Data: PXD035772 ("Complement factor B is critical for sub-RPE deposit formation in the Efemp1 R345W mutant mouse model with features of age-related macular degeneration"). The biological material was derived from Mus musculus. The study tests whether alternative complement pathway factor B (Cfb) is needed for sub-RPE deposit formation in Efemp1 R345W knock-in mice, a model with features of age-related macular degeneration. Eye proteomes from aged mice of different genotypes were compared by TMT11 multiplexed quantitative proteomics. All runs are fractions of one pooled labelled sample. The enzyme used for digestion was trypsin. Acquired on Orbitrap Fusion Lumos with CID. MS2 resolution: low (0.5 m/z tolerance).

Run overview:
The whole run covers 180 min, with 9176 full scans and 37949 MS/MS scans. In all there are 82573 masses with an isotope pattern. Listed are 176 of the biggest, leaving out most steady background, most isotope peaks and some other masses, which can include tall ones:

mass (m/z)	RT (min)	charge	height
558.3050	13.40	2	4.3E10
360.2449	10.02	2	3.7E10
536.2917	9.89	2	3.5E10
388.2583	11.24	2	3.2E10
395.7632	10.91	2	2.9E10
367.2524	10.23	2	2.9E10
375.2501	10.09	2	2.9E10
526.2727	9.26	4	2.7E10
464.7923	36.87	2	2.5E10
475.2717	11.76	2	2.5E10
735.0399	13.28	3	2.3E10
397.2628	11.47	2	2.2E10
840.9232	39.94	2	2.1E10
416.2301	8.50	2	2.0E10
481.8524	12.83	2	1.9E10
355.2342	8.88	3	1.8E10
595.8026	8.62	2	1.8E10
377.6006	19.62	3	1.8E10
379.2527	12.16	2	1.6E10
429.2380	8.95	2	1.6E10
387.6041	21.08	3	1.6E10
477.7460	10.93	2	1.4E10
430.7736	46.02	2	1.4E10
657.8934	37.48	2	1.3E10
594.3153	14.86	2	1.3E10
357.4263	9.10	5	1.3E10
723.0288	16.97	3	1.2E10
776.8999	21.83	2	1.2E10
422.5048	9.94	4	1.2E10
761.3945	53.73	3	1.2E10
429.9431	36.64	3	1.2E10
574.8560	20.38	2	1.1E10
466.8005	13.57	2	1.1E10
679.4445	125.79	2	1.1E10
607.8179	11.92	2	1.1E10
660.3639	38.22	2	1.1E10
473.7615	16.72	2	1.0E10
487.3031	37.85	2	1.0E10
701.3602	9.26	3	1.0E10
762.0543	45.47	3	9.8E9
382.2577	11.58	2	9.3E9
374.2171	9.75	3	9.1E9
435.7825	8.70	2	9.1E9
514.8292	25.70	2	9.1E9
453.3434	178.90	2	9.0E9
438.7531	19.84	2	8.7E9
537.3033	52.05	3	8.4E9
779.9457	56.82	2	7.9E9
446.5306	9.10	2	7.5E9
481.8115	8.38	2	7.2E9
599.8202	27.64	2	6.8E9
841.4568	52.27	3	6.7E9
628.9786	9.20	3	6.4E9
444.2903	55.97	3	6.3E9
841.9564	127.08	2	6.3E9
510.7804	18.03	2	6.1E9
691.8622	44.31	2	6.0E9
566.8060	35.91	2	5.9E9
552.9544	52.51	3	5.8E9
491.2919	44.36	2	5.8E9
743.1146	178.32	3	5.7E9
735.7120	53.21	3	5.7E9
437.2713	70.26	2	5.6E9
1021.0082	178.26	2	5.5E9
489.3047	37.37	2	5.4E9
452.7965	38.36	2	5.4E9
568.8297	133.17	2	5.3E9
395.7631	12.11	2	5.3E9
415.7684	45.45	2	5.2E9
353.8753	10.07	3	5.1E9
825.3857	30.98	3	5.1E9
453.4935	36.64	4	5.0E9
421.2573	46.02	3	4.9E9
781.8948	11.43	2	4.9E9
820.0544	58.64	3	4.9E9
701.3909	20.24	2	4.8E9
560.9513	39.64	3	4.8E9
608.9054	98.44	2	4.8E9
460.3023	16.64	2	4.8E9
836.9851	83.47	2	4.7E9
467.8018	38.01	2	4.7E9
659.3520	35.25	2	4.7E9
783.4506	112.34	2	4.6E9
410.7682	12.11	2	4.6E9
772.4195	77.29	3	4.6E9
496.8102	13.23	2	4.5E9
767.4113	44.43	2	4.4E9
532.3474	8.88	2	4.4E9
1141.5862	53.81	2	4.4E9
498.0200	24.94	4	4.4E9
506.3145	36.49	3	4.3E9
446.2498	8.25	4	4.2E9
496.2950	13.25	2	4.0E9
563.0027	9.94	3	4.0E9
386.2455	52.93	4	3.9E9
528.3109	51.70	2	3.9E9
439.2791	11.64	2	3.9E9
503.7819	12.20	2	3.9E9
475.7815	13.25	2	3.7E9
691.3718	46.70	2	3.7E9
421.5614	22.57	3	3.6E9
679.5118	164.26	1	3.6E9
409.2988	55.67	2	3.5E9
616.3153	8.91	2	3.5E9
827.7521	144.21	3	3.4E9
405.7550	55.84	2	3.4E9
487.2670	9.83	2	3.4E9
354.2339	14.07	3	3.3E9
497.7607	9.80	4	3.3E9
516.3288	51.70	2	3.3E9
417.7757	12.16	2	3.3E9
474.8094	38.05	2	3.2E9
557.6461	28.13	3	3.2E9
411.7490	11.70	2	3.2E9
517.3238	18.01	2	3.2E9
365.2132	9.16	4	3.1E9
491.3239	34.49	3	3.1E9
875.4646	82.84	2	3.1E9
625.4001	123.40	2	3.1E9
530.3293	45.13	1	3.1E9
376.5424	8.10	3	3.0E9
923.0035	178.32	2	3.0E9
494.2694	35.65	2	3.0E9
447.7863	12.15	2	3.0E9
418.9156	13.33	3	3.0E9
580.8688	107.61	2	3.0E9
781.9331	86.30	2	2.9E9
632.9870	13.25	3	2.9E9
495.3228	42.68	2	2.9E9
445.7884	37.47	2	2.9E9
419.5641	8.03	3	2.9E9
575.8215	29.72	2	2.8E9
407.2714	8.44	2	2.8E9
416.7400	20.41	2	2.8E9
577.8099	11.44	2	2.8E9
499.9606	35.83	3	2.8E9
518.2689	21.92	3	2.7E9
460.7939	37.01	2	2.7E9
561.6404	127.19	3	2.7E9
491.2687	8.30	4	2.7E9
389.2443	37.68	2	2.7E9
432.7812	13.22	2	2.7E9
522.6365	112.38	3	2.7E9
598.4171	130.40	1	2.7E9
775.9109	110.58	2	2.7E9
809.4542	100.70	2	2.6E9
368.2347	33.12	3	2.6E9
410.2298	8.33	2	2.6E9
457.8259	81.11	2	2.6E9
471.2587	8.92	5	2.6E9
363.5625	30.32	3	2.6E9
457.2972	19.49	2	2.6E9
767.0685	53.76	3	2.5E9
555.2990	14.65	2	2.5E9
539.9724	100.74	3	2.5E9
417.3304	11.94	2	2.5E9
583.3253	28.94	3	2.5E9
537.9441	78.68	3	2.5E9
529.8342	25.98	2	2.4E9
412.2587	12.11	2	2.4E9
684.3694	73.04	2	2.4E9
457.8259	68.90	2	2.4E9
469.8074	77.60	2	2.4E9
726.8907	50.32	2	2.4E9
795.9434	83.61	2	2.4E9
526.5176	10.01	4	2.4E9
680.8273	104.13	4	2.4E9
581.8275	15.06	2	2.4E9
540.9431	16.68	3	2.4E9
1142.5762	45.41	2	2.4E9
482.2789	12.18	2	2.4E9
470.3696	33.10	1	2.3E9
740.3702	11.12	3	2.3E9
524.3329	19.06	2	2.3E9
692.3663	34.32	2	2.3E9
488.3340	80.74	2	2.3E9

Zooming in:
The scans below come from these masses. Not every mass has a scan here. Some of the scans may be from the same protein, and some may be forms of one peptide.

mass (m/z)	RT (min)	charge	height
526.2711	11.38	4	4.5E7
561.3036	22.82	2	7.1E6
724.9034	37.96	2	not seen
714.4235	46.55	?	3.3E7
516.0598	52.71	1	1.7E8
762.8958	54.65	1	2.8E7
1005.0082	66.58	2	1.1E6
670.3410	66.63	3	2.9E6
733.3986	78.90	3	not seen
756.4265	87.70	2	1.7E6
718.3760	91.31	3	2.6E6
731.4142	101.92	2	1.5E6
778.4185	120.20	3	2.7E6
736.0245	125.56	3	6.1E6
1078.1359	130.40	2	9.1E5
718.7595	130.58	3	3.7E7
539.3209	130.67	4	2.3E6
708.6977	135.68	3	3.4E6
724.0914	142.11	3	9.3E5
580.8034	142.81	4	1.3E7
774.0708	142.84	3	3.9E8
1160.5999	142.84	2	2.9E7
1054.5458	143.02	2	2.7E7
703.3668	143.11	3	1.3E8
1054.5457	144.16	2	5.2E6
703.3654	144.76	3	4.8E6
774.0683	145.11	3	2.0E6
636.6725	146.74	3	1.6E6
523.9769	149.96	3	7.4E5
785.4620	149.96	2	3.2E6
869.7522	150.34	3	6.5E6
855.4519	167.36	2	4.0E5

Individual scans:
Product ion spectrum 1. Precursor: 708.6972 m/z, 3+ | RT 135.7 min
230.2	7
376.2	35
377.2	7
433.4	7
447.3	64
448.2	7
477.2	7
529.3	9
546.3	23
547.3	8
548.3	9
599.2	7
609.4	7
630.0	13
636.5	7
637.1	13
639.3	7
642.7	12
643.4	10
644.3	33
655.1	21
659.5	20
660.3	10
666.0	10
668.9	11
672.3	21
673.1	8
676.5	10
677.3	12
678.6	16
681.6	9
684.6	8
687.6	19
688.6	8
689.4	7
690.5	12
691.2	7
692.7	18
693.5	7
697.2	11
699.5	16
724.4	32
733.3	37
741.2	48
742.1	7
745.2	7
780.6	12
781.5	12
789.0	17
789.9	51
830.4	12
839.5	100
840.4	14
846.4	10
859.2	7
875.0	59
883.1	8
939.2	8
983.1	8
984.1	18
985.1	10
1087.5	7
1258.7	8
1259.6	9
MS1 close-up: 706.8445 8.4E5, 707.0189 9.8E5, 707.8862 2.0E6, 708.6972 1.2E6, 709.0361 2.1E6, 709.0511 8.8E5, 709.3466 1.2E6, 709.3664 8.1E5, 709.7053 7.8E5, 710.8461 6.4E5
Candidate: (tmt)-LEEEEEM(ox)NSELVAK(tmt), probability 90%
Ions assigned: 376.2: y1, 377.2: y1 isotope, 447.3: y2, 448.2: y2 isotope, 529.3: y3-NH3, 546.3: y3, 547.3: y3 isotope, 659.5: y4, 660.3: y4 isotope, 668.9: b9++, 724.4: b10-H2O++, 733.3: b10++, 789.9: b11++, 830.4: b12-H2O++, 839.5: b12++, 875.0: b13++

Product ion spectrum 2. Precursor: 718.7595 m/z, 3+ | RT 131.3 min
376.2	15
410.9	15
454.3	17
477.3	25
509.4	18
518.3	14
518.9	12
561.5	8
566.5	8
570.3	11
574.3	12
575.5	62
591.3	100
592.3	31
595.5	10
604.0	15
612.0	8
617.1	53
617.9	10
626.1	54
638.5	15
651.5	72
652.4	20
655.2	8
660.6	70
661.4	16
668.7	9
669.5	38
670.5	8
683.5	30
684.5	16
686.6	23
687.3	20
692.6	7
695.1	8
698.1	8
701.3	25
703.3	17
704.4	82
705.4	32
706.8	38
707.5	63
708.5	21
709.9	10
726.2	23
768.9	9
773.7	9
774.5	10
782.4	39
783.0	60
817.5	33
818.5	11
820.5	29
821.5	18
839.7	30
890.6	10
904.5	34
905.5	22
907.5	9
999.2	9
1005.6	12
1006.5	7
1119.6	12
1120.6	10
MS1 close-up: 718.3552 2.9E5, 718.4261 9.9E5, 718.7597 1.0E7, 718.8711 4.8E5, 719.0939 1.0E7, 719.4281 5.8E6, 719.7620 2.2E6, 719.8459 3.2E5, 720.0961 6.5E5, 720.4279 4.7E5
Candidate: (tmt)-VQLLHSQNTSLINTK(tmt), probability 99%
Ions assigned: 376.2: y1, 410.9: b5++, 454.3: b6++, 477.3: y2, 509.4: b7-H2O++, 518.3: b7++, 570.3: b3, 574.3: y3-NH3, 575.5: b8++, 591.3: y3, 592.3: y3 isotope, 626.1: b9++, 669.5: b10++, 683.5: b4, 684.5: b4 isotope, 704.4: y4, 705.4: y4 isotope, 726.2: b11++, 782.4: b12++, 817.5: y5, 818.5: y5 isotope, 820.5: b5, 821.5: b5 isotope, 839.7: b13++, 904.5: y6, 905.5: y6 isotope, 907.5: b6, 1005.6: y7, 1006.5: y7 isotope, 1119.6: y8, 1120.6: y8 isotope

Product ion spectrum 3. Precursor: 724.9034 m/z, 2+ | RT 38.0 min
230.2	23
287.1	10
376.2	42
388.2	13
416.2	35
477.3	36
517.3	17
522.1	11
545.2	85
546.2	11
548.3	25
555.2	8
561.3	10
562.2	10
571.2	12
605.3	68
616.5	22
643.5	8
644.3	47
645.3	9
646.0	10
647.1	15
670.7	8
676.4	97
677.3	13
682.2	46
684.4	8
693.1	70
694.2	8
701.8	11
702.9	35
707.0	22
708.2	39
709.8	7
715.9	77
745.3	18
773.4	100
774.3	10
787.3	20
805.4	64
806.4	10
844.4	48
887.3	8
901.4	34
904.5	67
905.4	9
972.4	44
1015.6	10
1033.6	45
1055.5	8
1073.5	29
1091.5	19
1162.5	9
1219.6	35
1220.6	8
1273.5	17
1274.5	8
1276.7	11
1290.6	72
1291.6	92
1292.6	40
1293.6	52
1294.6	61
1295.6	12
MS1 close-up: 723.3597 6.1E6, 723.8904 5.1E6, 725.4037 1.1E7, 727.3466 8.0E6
Candidate: (tmt)-GEEVEAGATK(tmt), probability 99%
Ions assigned: 287.1: b1, 376.2: y1, 388.2: a2, 416.2: b2, 477.3: y2, 517.3: a3, 545.2: b3, 546.2: b3 isotope, 548.3: y3, 605.3: y4, 644.3: b4, 645.3: b4 isotope, 676.4: y5, 677.3: y5 isotope, 715.9: precursor-H2O++, 745.3: a5, 773.4: b5, 774.3: b5 isotope, 805.4: y6, 806.4: y6 isotope, 844.4: b6, 901.4: b7, 904.5: y7, 905.4: y7 isotope, 972.4: b8, 1015.6: y8-H2O, 1033.6: y8, 1055.5: b9-H2O, 1073.5: b9, 1162.5: y9

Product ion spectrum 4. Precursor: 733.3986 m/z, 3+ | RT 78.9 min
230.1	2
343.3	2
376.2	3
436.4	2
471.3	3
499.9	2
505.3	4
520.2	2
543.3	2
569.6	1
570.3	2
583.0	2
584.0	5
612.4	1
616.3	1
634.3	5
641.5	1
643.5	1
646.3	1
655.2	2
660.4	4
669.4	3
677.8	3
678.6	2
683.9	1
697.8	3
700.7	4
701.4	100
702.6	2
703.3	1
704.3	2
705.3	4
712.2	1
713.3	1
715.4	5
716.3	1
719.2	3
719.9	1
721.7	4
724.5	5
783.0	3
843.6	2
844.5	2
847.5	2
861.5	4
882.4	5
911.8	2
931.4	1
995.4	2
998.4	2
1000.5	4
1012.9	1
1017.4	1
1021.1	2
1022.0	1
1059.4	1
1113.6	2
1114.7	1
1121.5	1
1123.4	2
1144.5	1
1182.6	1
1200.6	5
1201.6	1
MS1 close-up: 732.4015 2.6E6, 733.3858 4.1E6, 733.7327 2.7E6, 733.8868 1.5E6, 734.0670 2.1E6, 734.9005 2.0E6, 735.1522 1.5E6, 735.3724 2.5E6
Candidate: (tmt)-LQTQNGELSHQVEEK(tmt), probability 99%
Ions assigned: 343.3: b1, 376.2: y1, 471.3: b2, 499.9: y6++, 505.3: y2, 634.3: y3, 660.4: b10-H2O++, 669.4: b10++, 715.4: y4-H2O, 716.3: y4-H2O isotope, 724.5: b11-H2O++, 783.0: b12++, 844.5: y5-NH3, 847.5: b13++, 861.5: y5, 1000.5: b7, 1113.6: b8, 1114.7: b8 isotope, 1200.6: b9, 1201.6: b9 isotope

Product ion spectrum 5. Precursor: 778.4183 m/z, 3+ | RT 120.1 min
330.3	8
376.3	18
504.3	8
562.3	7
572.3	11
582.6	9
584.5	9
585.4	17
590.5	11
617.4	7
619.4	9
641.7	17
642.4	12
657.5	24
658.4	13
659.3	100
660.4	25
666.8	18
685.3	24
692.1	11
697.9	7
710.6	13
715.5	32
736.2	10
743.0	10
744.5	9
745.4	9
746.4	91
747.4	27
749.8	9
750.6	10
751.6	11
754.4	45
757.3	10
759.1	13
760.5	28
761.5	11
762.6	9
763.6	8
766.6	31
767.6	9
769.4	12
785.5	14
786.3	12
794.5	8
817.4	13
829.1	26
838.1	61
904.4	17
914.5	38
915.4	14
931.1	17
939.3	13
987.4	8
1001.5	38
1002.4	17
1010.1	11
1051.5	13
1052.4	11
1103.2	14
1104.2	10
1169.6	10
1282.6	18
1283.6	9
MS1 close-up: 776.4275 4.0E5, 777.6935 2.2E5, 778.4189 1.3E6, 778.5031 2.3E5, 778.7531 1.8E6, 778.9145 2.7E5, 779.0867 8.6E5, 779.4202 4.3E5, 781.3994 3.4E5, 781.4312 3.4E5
Candidate: (tmt)-ENVLTQSPAIM(ox)SASPGEK(tmt), probability 99%
Ions assigned: 330.3: y4++, 376.3: y1, 562.3: y3, 572.3: b3, 585.4: b9++, 641.7: b10++, 659.3: y4, 660.4: y4 isotope, 666.8: y11++, 685.3: b4, 710.6: y12++, 715.5: b11++, 746.4: y5, 747.4: y5 isotope, 749.8: b12-H2O++, 759.1: b12++, 769.4: b5-NH3, 785.5: b13-H2O++, 794.5: b13++, 817.4: y6, 829.1: b14-H2O++, 838.1: b14++, 904.4: y7, 914.5: b6, 915.4: b6 isotope, 931.1: y16++, 1001.5: b7, 1002.4: b7 isotope, 1051.5: y8, 1052.4: y8 isotope, 1169.6: b9, 1282.6: b10, 1283.6: b10 isotope

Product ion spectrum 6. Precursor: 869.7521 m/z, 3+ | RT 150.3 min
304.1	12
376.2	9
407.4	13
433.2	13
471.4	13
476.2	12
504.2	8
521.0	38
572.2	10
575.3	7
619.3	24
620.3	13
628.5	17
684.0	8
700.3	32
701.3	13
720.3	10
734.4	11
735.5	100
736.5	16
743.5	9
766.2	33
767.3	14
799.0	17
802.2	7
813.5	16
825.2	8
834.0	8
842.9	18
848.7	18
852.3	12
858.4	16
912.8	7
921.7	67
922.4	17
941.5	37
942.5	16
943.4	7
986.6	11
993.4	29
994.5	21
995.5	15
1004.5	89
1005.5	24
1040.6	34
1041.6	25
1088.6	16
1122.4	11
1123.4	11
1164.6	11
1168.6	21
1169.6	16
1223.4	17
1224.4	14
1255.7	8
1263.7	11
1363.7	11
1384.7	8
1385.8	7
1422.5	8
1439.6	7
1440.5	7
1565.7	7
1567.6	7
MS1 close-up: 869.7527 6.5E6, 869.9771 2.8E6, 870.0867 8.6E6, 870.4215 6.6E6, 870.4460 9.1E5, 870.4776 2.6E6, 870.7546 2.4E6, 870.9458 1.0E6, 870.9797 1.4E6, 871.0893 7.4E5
Candidate: (tmt)-NDLQLQVQSETENLM(ox)DAEER, probability 99%
Ions assigned: 304.1: y2, 407.4: b5++, 433.2: y3, 471.4: b6++, 504.2: y4, 521.0: b7++, 572.2: b3, 619.3: y5, 628.5: b9++, 684.0: b10-H2O++, 700.3: b4, 701.3: b4 isotope, 720.3: y12++, 734.4: b11-H2O++, 743.5: b11++, 766.2: y6, 767.3: y6 isotope, 799.0: b12-H2O++, 813.5: b5, 834.0: y14++, 921.7: b14++, 941.5: b6, 942.5: b6 isotope, 993.4: y8, 994.5: y8 isotope, 1040.6: b7, 1041.6: b7 isotope, 1122.4: y9, 1168.6: b8, 1169.6: b8 isotope, 1223.4: y10, 1224.4: y10 isotope, 1255.7: b9, 1384.7: b10, 1385.8: b10 isotope, 1422.5: y12-NH3, 1439.6: y12, 1440.5: y12 isotope, 1567.6: y13

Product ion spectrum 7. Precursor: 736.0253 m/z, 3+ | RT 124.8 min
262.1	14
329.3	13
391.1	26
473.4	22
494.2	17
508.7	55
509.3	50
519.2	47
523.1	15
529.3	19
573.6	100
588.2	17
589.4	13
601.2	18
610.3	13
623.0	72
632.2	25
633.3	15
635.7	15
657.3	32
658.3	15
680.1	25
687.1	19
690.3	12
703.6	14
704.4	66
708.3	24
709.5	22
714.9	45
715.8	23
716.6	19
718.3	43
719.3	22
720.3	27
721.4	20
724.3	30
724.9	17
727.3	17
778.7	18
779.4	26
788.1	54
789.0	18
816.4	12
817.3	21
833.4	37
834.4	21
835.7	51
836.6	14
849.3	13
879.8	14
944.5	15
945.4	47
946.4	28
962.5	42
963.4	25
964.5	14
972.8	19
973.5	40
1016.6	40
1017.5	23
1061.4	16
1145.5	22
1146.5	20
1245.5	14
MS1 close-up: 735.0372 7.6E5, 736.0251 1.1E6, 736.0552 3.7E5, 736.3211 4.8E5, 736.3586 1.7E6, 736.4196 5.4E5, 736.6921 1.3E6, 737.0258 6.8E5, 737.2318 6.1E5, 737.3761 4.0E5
Candidate: (tmt)-DLAQC(cam)QAEVENSIQESR, probability 99%
Ions assigned: 262.1: y2, 391.1: y3, 519.2: y4, 529.3: b3, 573.6: b8++, 623.0: b9++, 632.2: y5, 657.3: b4, 658.3: b4 isotope, 719.3: y6, 788.1: b12++, 816.4: y7-NH3, 817.3: b5, 833.4: y7, 834.4: y7 isotope, 945.4: b6, 946.4: b6 isotope, 962.5: y8, 963.4: y8 isotope, 1016.6: b16++, 1061.4: y9, 1145.5: b8, 1146.5: b8 isotope

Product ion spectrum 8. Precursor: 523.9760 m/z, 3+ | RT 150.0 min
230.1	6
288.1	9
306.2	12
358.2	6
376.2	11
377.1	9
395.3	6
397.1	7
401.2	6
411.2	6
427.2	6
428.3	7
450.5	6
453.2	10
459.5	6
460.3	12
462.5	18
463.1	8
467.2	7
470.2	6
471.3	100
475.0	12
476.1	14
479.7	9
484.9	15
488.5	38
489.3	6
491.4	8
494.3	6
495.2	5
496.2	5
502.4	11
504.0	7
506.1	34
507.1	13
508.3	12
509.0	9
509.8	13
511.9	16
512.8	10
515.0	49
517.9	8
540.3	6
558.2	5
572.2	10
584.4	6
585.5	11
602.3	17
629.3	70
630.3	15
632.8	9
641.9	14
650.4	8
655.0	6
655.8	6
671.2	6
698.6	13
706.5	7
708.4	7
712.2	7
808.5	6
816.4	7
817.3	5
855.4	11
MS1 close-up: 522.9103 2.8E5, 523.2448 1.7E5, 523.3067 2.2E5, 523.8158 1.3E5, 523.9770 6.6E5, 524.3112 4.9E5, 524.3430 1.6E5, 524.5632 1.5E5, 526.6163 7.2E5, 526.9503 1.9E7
Candidate: (tmt)-QVTAPELNSIIR, probability 99%
Ions assigned: 288.1: y2, 401.2: y3, 428.3: b6++, 471.3: y8++, 484.9: b7++, 488.5: y4, 489.3: y4 isotope, 540.3: b3-H2O, 558.2: b3, 585.5: b9++, 602.3: y5, 629.3: b4, 630.3: b4 isotope, 632.8: b10-H2O++, 641.9: b10++, 698.6: b11++, 708.4: b5-H2O, 855.4: b6

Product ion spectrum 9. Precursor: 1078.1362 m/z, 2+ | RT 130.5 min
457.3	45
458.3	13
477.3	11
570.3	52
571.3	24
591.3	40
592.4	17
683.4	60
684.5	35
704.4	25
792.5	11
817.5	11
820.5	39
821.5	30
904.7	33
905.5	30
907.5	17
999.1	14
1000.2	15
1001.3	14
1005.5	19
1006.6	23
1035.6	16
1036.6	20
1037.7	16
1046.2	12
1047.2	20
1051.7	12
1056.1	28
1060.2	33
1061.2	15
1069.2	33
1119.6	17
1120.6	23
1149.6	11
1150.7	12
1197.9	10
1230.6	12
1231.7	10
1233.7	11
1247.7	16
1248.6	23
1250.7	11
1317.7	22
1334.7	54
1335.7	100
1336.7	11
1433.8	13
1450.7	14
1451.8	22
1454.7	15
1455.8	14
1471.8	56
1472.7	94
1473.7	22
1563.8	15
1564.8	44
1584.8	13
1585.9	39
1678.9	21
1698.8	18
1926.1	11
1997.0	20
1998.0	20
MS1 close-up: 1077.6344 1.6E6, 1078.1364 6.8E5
Candidate: (tmt)-VQLLHSQNTSLINTK(tmt) with an M+1 precursor, probability 99%
Ions assigned: 457.3: b2, 458.3: b2 isotope, 477.3: y2, 570.3: b3, 571.3: b3 isotope, 591.3: y3, 592.4: y3 isotope, 683.4: b4, 684.5: b4 isotope, 704.4: y4, 792.5: a5, 817.5: y5, 820.5: b5, 904.7: y6, 907.5: b6, 1005.5: y7, 1035.6: b7, 1119.6: y8, 1149.6: b8, 1230.6: y9-NH3, 1231.7: y9-NH3 isotope, 1233.7: b9-NH3, 1247.7: y9, 1250.7: b9, 1317.7: y10-NH3, 1334.7: y10, 1433.8: b11-NH3, 1450.7: b11, 1454.7: y11-NH3, 1455.8: y11-NH3 isotope, 1471.8: y11, 1563.8: b12, 1584.8: y12

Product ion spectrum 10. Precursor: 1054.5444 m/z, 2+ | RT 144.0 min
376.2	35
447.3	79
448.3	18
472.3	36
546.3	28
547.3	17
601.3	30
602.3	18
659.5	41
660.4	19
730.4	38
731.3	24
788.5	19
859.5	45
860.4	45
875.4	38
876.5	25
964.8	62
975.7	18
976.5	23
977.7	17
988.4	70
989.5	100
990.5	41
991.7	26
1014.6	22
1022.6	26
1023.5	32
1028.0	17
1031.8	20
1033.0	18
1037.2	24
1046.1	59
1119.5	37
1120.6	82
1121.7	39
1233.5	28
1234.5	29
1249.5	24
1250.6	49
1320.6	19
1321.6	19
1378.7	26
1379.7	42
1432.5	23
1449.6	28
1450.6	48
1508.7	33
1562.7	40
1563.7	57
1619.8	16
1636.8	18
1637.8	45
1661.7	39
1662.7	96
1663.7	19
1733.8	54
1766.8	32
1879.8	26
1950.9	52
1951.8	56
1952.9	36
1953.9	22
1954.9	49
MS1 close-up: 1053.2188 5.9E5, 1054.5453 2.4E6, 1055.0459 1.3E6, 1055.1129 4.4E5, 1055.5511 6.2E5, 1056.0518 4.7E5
Against scan 1, this peptide measures about 16.00 Da lighter. The peaks in common include that scan's y1, y2, y3 and y4.
Candidate: (tmt)-LEEEEEMNSELVAK(tmt), probability 99%
Ions assigned: 376.2: y1, 447.3: y2, 448.3: y2 isotope, 472.3: b2, 546.3: y3, 601.3: b3, 659.5: y4, 660.4: y4 isotope, 730.4: b4, 788.5: y5, 859.5: b5, 875.4: y6, 876.5: y6 isotope, 988.4: b6, 989.5: y7, 990.5: y7 isotope, 1119.5: b7, 1120.6: y8, 1121.7: y8 isotope, 1233.5: b8, 1249.5: y9, 1320.6: b9, 1321.6: b9 isotope, 1378.7: y10, 1432.5: b10-NH3, 1449.6: b10, 1562.7: b11, 1619.8: y12-NH3, 1636.8: y12, 1661.7: b12

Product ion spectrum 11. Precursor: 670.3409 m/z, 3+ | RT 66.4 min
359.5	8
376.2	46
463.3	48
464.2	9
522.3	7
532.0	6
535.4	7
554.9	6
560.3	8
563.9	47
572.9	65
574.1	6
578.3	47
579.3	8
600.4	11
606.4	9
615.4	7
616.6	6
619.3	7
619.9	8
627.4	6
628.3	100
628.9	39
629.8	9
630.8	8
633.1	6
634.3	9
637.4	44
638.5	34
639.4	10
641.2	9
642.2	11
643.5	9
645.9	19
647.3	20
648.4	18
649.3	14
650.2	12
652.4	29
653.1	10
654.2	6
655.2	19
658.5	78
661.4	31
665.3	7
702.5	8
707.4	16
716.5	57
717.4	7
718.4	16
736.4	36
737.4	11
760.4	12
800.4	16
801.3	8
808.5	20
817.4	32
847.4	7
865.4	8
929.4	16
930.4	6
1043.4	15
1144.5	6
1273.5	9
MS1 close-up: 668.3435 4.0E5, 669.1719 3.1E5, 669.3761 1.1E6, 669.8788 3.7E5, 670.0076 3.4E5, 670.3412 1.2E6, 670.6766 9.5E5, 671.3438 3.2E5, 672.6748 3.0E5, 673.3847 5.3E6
Candidate: (tmt)-LQEAEENTEASN(deam)SK(tmt), probability 98%
Ions assigned: 376.2: y1, 463.3: y2, 464.2: y2 isotope, 522.3: b7++, 560.3: y3-H2O, 563.9: b8-H2O++, 572.9: b8++, 578.3: y3, 579.3: y3 isotope, 600.4: b3, 628.3: b9-H2O++, 637.4: b9++, 647.3: y4-H2O, 665.3: y4, 707.4: b11-H2O++, 716.5: b11++, 718.4: y5-H2O, 736.4: y5, 737.4: y5 isotope, 800.4: b5, 801.3: b5 isotope, 808.5: b13-H2O++, 817.4: b13++, 847.4: y6-H2O, 865.4: y6, 929.4: b6, 930.4: b6 isotope, 1043.4: b7, 1144.5: b8, 1273.5: b9

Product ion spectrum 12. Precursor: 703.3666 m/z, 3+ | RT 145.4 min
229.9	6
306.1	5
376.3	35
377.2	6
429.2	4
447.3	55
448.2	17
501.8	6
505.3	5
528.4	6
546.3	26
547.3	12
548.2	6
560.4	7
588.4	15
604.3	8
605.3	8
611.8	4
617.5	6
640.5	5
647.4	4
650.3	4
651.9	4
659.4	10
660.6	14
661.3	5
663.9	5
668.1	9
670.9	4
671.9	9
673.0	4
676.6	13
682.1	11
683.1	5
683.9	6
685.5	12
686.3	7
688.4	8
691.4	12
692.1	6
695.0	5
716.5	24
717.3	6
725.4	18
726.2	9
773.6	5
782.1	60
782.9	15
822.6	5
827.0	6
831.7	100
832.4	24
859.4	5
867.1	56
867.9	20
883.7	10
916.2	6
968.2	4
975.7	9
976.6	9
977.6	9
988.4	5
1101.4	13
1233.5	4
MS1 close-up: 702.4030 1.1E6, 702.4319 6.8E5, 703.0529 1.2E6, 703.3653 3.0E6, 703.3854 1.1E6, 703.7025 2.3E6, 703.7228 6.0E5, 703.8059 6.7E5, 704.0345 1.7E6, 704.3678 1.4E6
The same neutral mass as scan 10, in a different charge state. Recurring here: scan 10's b5, b6, b8, y1, y2, y3 and y4.
Candidate: (tmt)-LEEEEEMNSELVAK(tmt), probability 99%
Ions assigned: 376.3: y1, 377.2: y1 isotope, 447.3: y2, 448.2: y2 isotope, 528.4: y3-H2O, 546.3: y3, 547.3: y3 isotope, 560.4: b7++, 651.9: b9-H2O++, 659.4: y4, 716.5: b10-H2O++, 725.4: b10++, 782.1: b11++, 831.7: b12++, 859.4: b5, 867.1: b13++, 883.7: y13++, 988.4: b6, 1101.4: b7-H2O, 1233.5: b8

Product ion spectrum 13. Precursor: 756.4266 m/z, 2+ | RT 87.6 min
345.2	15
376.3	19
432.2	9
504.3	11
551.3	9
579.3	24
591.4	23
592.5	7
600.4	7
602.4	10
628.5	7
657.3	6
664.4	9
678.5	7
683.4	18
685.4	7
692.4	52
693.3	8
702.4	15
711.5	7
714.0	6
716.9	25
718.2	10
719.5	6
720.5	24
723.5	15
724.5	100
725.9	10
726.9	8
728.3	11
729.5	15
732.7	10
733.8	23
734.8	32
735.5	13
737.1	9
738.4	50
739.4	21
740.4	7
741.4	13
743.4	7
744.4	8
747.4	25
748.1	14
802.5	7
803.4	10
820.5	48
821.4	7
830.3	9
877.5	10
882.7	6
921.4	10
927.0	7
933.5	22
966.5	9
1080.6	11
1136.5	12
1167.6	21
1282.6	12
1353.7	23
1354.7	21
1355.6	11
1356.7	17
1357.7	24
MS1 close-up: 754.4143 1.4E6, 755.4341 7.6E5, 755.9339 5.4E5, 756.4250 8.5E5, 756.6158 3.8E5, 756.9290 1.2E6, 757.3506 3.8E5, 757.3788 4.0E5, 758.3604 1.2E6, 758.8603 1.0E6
Candidate: (tmt)-DSFIQTSQK(tmt), probability 99%
Ions assigned: 345.2: b1, 376.3: y1, 432.2: b2, 504.3: y2, 551.3: a3, 579.3: b3, 591.4: y3, 592.5: y3 isotope, 692.4: y4, 693.3: y4 isotope, 747.4: precursor-H2O++, 803.4: b5-NH3 or y5-NH3, 820.5: y5, 821.4: y5 isotope, 921.4: b6, 933.5: y6, 1080.6: y7, 1136.5: b8, 1167.6: y8

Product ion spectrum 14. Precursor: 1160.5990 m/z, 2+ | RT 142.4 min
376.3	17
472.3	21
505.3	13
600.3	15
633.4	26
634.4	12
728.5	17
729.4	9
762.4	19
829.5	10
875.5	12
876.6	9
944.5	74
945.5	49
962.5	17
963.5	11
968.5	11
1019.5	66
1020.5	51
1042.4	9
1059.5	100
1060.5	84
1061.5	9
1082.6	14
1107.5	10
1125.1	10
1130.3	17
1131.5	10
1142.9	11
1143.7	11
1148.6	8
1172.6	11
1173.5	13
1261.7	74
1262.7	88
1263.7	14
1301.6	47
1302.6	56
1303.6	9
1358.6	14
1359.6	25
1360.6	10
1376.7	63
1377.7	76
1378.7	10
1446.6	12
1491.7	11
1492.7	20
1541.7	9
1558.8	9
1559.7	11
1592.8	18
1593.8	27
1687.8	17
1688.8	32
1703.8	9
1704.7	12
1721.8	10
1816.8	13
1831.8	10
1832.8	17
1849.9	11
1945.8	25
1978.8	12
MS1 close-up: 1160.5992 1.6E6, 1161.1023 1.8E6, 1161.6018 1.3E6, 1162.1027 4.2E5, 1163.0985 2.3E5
Candidate: (tmt)-LEQQTDDLEGSLEQEK(tmt), probability 99%
Ions assigned: 376.3: y1, 472.3: b2, 505.3: y2, 600.3: b3, 633.4: y3, 634.4: y3 isotope, 728.5: b4, 729.4: b4 isotope, 762.4: y4, 829.5: b5, 875.5: y5, 876.6: y5 isotope, 944.5: b6, 945.5: b6 isotope, 962.5: y6, 963.5: y6 isotope, 1019.5: y7, 1020.5: y7 isotope, 1042.4: b7-NH3, 1059.5: b7, 1060.5: b7 isotope, 1148.6: y8, 1172.6: b8, 1261.7: y9, 1301.6: b9, 1358.6: b10, 1359.6: y10-NH3, 1360.6: y10-NH3 isotope, 1376.7: y10, 1491.7: y11, 1541.7: b12-NH3, 1558.8: b12, 1592.8: y12, 1687.8: b13, 1703.8: y13-NH3, 1704.7: y13-NH3 isotope, 1831.8: y14-NH3

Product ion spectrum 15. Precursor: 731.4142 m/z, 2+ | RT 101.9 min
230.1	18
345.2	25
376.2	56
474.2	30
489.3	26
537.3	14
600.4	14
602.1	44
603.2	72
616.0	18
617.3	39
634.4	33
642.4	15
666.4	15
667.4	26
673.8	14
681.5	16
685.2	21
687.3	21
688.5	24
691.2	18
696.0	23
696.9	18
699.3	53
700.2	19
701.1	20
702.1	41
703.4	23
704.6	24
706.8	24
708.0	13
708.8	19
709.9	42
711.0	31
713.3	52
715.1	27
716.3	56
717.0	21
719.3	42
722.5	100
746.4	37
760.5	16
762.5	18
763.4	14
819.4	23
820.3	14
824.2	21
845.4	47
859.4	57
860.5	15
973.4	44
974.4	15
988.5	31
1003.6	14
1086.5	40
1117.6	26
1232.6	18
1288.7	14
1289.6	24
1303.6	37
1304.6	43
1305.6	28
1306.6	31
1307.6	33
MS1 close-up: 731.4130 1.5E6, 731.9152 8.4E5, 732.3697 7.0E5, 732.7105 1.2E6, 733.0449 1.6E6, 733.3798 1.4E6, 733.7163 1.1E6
Candidate: (tmt)-DEEIEQLK(tmt), probability 50% / (tmt)-DEEIEQIK(tmt), probability 50%
These differ only by I and L, which have the same mass.
Ions assigned for the leading candidate: 345.2: b1, 376.2: y1, 474.2: b2, 489.3: y2, 600.4: y3-NH3, 603.2: b3, 617.3: y3, 716.3: b4, 722.5: precursor-H2O++, 746.4: y4, 845.4: b5, 859.4: y5, 860.5: y5 isotope, 973.4: b6, 974.4: b6 isotope, 988.5: y6, 1086.5: b7, 1117.6: y7

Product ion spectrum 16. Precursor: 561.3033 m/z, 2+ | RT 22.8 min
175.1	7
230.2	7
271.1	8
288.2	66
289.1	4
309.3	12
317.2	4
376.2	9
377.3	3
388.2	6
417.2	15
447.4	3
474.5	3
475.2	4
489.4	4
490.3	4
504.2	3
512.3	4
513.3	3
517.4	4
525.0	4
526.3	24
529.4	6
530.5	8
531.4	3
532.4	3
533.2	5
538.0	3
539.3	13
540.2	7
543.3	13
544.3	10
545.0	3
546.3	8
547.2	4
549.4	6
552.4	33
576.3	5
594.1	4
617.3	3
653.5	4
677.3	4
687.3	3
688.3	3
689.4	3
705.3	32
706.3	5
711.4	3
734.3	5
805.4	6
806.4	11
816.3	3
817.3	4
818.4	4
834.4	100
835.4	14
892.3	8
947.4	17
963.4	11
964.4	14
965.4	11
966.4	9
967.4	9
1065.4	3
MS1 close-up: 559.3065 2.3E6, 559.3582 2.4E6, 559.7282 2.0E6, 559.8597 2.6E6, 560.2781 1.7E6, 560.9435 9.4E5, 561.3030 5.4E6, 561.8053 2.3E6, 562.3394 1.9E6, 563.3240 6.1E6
Candidate: (tmt)-SASTEELR, probability 99%
Ions assigned: 175.1: y1, 271.1: y2-NH3, 288.2: y2, 317.2: b1, 388.2: b2, 417.2: y3, 447.4: a3, 475.2: b3, 546.3: y4, 552.4: precursor-H2O++, 576.3: b4, 687.3: b5-H2O, 705.3: b5, 706.3: b5 isotope, 734.3: y6, 805.4: y7, 806.4: a6, 816.3: b6-H2O, 834.4: b6, 835.4: b6 isotope, 947.4: b7

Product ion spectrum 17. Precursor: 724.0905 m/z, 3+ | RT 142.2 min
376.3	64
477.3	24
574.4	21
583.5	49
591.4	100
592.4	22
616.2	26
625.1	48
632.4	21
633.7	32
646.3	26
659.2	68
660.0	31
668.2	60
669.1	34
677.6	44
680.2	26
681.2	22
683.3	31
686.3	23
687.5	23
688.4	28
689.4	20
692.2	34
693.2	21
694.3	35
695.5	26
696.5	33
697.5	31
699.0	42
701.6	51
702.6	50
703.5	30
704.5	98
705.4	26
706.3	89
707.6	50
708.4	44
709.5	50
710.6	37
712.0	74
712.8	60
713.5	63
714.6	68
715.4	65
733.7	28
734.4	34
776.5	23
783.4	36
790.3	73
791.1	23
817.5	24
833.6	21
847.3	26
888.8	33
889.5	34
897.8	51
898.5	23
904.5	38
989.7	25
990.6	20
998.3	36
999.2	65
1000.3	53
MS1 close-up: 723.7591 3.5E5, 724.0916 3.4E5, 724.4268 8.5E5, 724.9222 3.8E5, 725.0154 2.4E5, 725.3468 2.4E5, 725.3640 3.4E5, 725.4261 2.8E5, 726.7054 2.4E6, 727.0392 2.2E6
Compared with scan 2, this peptide measures about 15.99 Da heavier. Shared peaks include scan 2's y1, y2, y3, y4, y5 and y6. Moved by the same mass, divided by the ion's charge: scan 2's b8++ to 583.5, b9++ to 633.7, b10++ to 677.6, b12++ to 790.3, b13++ to 847.3.
Candidate: (tmt)-VQLLH(ox)SQNTSLINTK(tmt), probability 60%
Ions assigned: 376.3: y1, 477.3: y2, 574.4: y3-NH3 or b8-H2O++, 583.5: b8++, 591.4: y3, 592.4: y3 isotope, 633.7: b9++, 668.2: y10++, 677.6: b10++, 704.5: y4, 705.4: y4 isotope, 790.3: b12++, 817.5: y5, 847.3: b13++, 898.5: b14++, 904.5: y6

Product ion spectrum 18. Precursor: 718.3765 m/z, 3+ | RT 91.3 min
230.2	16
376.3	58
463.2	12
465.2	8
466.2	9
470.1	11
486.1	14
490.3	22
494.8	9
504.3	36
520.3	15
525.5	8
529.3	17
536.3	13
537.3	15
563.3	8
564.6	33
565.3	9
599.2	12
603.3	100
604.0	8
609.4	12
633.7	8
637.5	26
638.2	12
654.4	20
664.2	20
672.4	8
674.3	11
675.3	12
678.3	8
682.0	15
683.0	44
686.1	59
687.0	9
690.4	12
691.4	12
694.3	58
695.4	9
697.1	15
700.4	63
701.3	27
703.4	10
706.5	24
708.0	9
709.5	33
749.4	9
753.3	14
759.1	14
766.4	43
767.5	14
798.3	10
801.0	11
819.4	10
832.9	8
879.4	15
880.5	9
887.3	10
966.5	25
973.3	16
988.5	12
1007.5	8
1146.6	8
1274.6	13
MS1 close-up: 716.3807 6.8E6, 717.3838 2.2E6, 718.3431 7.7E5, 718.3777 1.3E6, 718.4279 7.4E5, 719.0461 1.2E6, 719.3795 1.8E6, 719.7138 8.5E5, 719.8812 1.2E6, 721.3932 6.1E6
Candidate: (tmt)-LEEASGATSAQIEM(ox)NK(tmt), probability 99%
Ions assigned: 376.3: y1, 490.3: y2, 494.8: b8++, 504.3: y6++, 529.3: b9-H2O++, 564.6: b10-H2O++, 633.7: y9++, 637.5: y3, 654.4: b4-H2O, 672.4: b4, 694.3: b12++, 759.1: b13++, 766.4: y4, 767.5: y4 isotope, 798.3: b6-H2O, 879.4: y5, 880.5: y5 isotope, 887.3: b7, 988.5: b8, 1007.5: y6, 1146.6: b10, 1274.6: b11

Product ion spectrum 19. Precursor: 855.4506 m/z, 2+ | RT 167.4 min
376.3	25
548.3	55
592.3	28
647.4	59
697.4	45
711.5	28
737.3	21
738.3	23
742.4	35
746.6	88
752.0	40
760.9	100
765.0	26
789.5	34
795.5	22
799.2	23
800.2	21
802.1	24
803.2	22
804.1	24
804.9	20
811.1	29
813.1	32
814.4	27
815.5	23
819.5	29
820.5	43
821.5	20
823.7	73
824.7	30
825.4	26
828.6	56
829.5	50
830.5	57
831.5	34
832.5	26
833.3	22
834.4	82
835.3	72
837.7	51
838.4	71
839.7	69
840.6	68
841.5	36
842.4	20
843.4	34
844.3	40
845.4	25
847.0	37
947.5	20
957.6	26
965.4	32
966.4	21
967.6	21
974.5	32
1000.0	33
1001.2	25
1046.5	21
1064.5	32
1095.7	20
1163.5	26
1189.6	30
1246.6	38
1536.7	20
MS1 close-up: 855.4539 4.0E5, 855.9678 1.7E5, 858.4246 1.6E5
Candidate: unidentified

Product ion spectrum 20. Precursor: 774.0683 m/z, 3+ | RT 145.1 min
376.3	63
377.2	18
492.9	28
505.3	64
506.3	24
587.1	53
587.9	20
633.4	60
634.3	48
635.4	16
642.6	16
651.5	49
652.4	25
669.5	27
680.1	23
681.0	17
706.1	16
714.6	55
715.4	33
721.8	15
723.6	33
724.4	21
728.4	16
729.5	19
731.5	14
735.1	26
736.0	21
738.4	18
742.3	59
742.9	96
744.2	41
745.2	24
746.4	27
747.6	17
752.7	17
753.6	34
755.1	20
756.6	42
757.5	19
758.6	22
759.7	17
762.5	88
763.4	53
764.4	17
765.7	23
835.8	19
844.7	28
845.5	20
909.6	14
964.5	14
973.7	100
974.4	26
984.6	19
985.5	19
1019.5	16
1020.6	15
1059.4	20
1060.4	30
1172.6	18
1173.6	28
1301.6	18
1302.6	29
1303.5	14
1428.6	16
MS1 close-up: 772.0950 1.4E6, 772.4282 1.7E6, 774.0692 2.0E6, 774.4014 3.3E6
The same neutral mass as scan 14, in a different charge state, but 3 min later. Recurring here: that scan's b7, b8, b9, y1, y2, y3, y4 and y7.
Candidate: (tmt)-LEQQTDDLEGSLEQEK(tmt), probability 99%
Ions assigned: 376.3: y1, 377.2: y1 isotope, 505.3: y2, 506.3: y2 isotope, 587.1: b8++, 633.4: y3, 651.5: b9++, 680.1: b10++ or y10-H2O++, 714.6: b11-H2O++, 723.6: b11++, 728.4: b4, 746.4: y11++, 762.5: y4, 763.4: y4 isotope, 844.7: b13++, 1019.5: y7, 1059.4: b7, 1172.6: b8, 1301.6: b9

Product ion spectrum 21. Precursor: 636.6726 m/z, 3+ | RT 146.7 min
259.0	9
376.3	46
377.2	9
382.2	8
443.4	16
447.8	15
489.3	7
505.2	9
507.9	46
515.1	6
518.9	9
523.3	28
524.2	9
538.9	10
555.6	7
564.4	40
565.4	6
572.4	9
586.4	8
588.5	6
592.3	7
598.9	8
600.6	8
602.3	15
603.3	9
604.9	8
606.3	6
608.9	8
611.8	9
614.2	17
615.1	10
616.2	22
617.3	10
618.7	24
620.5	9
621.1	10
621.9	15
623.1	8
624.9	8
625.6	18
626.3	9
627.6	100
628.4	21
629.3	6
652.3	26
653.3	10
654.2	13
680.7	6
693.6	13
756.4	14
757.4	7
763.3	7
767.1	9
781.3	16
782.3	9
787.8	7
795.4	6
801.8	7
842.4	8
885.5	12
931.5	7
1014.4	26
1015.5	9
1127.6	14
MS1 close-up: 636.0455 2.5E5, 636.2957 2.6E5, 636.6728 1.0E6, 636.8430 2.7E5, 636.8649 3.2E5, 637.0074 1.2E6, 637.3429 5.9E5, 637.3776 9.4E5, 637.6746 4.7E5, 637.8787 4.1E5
Candidate: (tmt)-N(deam)GLLQEELEEM(ox)K(tmt), probability 95%
Ions assigned: 376.3: y1, 377.2: y1 isotope, 443.4: b6++, 447.8: y5++, 505.2: y2-H2O, 507.9: b7++, 523.3: y2, 524.2: y2 isotope, 564.4: b8++, 652.3: y3, 653.3: y3 isotope, 693.6: b10++, 756.4: b5, 757.4: b5 isotope, 763.3: y4-H2O, 767.1: b11++, 781.3: y4, 782.3: y4 isotope, 885.5: b6, 1014.4: b7, 1015.5: b7 isotope, 1127.6: b8

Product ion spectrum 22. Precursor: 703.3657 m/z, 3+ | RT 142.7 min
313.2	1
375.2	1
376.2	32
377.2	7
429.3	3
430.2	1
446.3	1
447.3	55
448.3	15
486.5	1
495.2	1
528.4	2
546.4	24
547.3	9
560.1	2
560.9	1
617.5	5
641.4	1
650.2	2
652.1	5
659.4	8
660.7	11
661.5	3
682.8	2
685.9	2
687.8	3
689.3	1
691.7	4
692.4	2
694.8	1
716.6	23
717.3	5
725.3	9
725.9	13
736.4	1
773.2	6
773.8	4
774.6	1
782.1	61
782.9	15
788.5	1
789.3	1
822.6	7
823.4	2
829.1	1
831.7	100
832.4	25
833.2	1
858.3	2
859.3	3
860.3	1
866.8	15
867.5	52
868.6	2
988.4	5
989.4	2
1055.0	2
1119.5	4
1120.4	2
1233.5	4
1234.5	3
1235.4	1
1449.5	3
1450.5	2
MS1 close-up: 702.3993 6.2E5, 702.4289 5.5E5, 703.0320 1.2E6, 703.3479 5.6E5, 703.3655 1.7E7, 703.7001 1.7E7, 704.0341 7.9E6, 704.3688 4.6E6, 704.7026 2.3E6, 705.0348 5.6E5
Same neutral mass as scan 10, at another charge. Recurring here: that scan's b6, b7, b8, b10, y1, y2, y3 and y4.
Candidate: (tmt)-LEEEEEMNSELVAK(tmt), probability 99%
Ions assigned: 376.2: y1, 377.2: y1 isotope, 429.3: y2-H2O, 430.2: y2-H2O isotope, 447.3: y2, 448.3: y2 isotope, 528.4: y3-H2O, 546.4: y3, 547.3: y3 isotope, 617.5: b8++, 659.4: y4, 660.7: b9++, 716.6: b10-H2O++, 725.3: b10++, 782.1: b11++, 831.7: b12++, 859.3: b5, 860.3: b5 isotope, 866.8: b13++, 988.4: b6, 989.4: b6 isotope, 1119.5: b7, 1120.4: b7 isotope, 1233.5: b8, 1234.5: b8 isotope, 1449.5: b10, 1450.5: b10 isotope

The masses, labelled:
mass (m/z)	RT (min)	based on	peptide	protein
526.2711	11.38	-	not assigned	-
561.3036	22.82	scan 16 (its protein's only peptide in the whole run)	(tmt)-SASTEELR	Kank1 (rests on one peptide)
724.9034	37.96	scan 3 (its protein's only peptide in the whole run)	(tmt)-GEEVEAGATK(tmt)	Itpr3 (rests on one peptide)
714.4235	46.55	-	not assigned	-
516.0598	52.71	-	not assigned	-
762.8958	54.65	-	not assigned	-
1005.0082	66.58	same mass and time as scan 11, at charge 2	(tmt)-LQEAEENTEASN(deam)SK(tmt)	Myh13
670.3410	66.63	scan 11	(tmt)-LQEAEENTEASN(deam)SK(tmt)	Myh13
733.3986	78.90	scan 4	(tmt)-LQTQNGELSHQVEEK(tmt)	Myh13
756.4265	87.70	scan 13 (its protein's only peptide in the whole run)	(tmt)-DSFIQTSQK(tmt)	S100a11 (rests on one peptide)
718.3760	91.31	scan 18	(tmt)-LEEASGATSAQIEM(ox)NK(tmt)	Myh13
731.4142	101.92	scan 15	(tmt)-DEEIEQLK(tmt) (I or L uncertain)	Myh13
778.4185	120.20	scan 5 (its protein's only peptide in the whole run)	(tmt)-ENVLTQSPAIM(ox)SASPGEK(tmt)	Anti-VIPase light chain variable region (Q8K1F0) (rests on one peptide)
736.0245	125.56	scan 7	(tmt)-DLAQC(cam)QAEVENSIQESR	Myh13
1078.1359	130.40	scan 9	(tmt)-VQLLHSQNTSLINTK(tmt) with an M+1 precursor	Myh13
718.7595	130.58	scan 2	(tmt)-VQLLHSQNTSLINTK(tmt)	Myh13
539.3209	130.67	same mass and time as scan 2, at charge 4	(tmt)-VQLLHSQNTSLINTK(tmt)	Myh13
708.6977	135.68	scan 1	(tmt)-LEEEEEM(ox)NSELVAK(tmt)	Myh13
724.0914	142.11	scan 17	(tmt)-VQLLH(ox)SQNTSLINTK(tmt) (uncertain)	Myh13, if the peptide is right
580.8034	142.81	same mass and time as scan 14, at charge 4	(tmt)-LEQQTDDLEGSLEQEK(tmt)	Myh13
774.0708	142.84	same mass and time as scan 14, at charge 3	(tmt)-LEQQTDDLEGSLEQEK(tmt)	Myh13
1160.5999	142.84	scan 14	(tmt)-LEQQTDDLEGSLEQEK(tmt)	Myh13
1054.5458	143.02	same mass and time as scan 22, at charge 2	(tmt)-LEEEEEMNSELVAK(tmt)	Myh13
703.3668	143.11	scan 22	(tmt)-LEEEEEMNSELVAK(tmt)	Myh13
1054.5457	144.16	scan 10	(tmt)-LEEEEEMNSELVAK(tmt)	Myh13
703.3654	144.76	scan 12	(tmt)-LEEEEEMNSELVAK(tmt)	Myh13
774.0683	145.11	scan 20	(tmt)-LEQQTDDLEGSLEQEK(tmt)	Myh13
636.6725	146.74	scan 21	(tmt)-N(deam)GLLQEELEEM(ox)K(tmt)	Myh13
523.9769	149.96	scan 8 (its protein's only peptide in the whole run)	(tmt)-QVTAPELNSIIR	Tle5 (rests on one peptide)
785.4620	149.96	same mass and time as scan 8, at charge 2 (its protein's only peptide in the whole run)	(tmt)-QVTAPELNSIIR	Tle5 (rests on one peptide)
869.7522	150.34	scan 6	(tmt)-NDLQLQVQSETENLM(ox)DAEER	Myh13
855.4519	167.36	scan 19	not assigned	-

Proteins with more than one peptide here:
- Scans 1, 2, 4, 6, 7, 9, 10, 11, 12, 14, 15, 18, 20, 21 and 22: 10 peptides of Myosin, heavy polypeptide 13, skeletal muscle (Myh13, B1AR69). These scans cover residues 889-908, 930-943, 1031-1046, 1154-1169, 1284-1298, 1401-1414, 1584-1591, 1682-1693, 1717-1731 and 1737-1753 of its 1938 residues. Scan 17 may belong here too.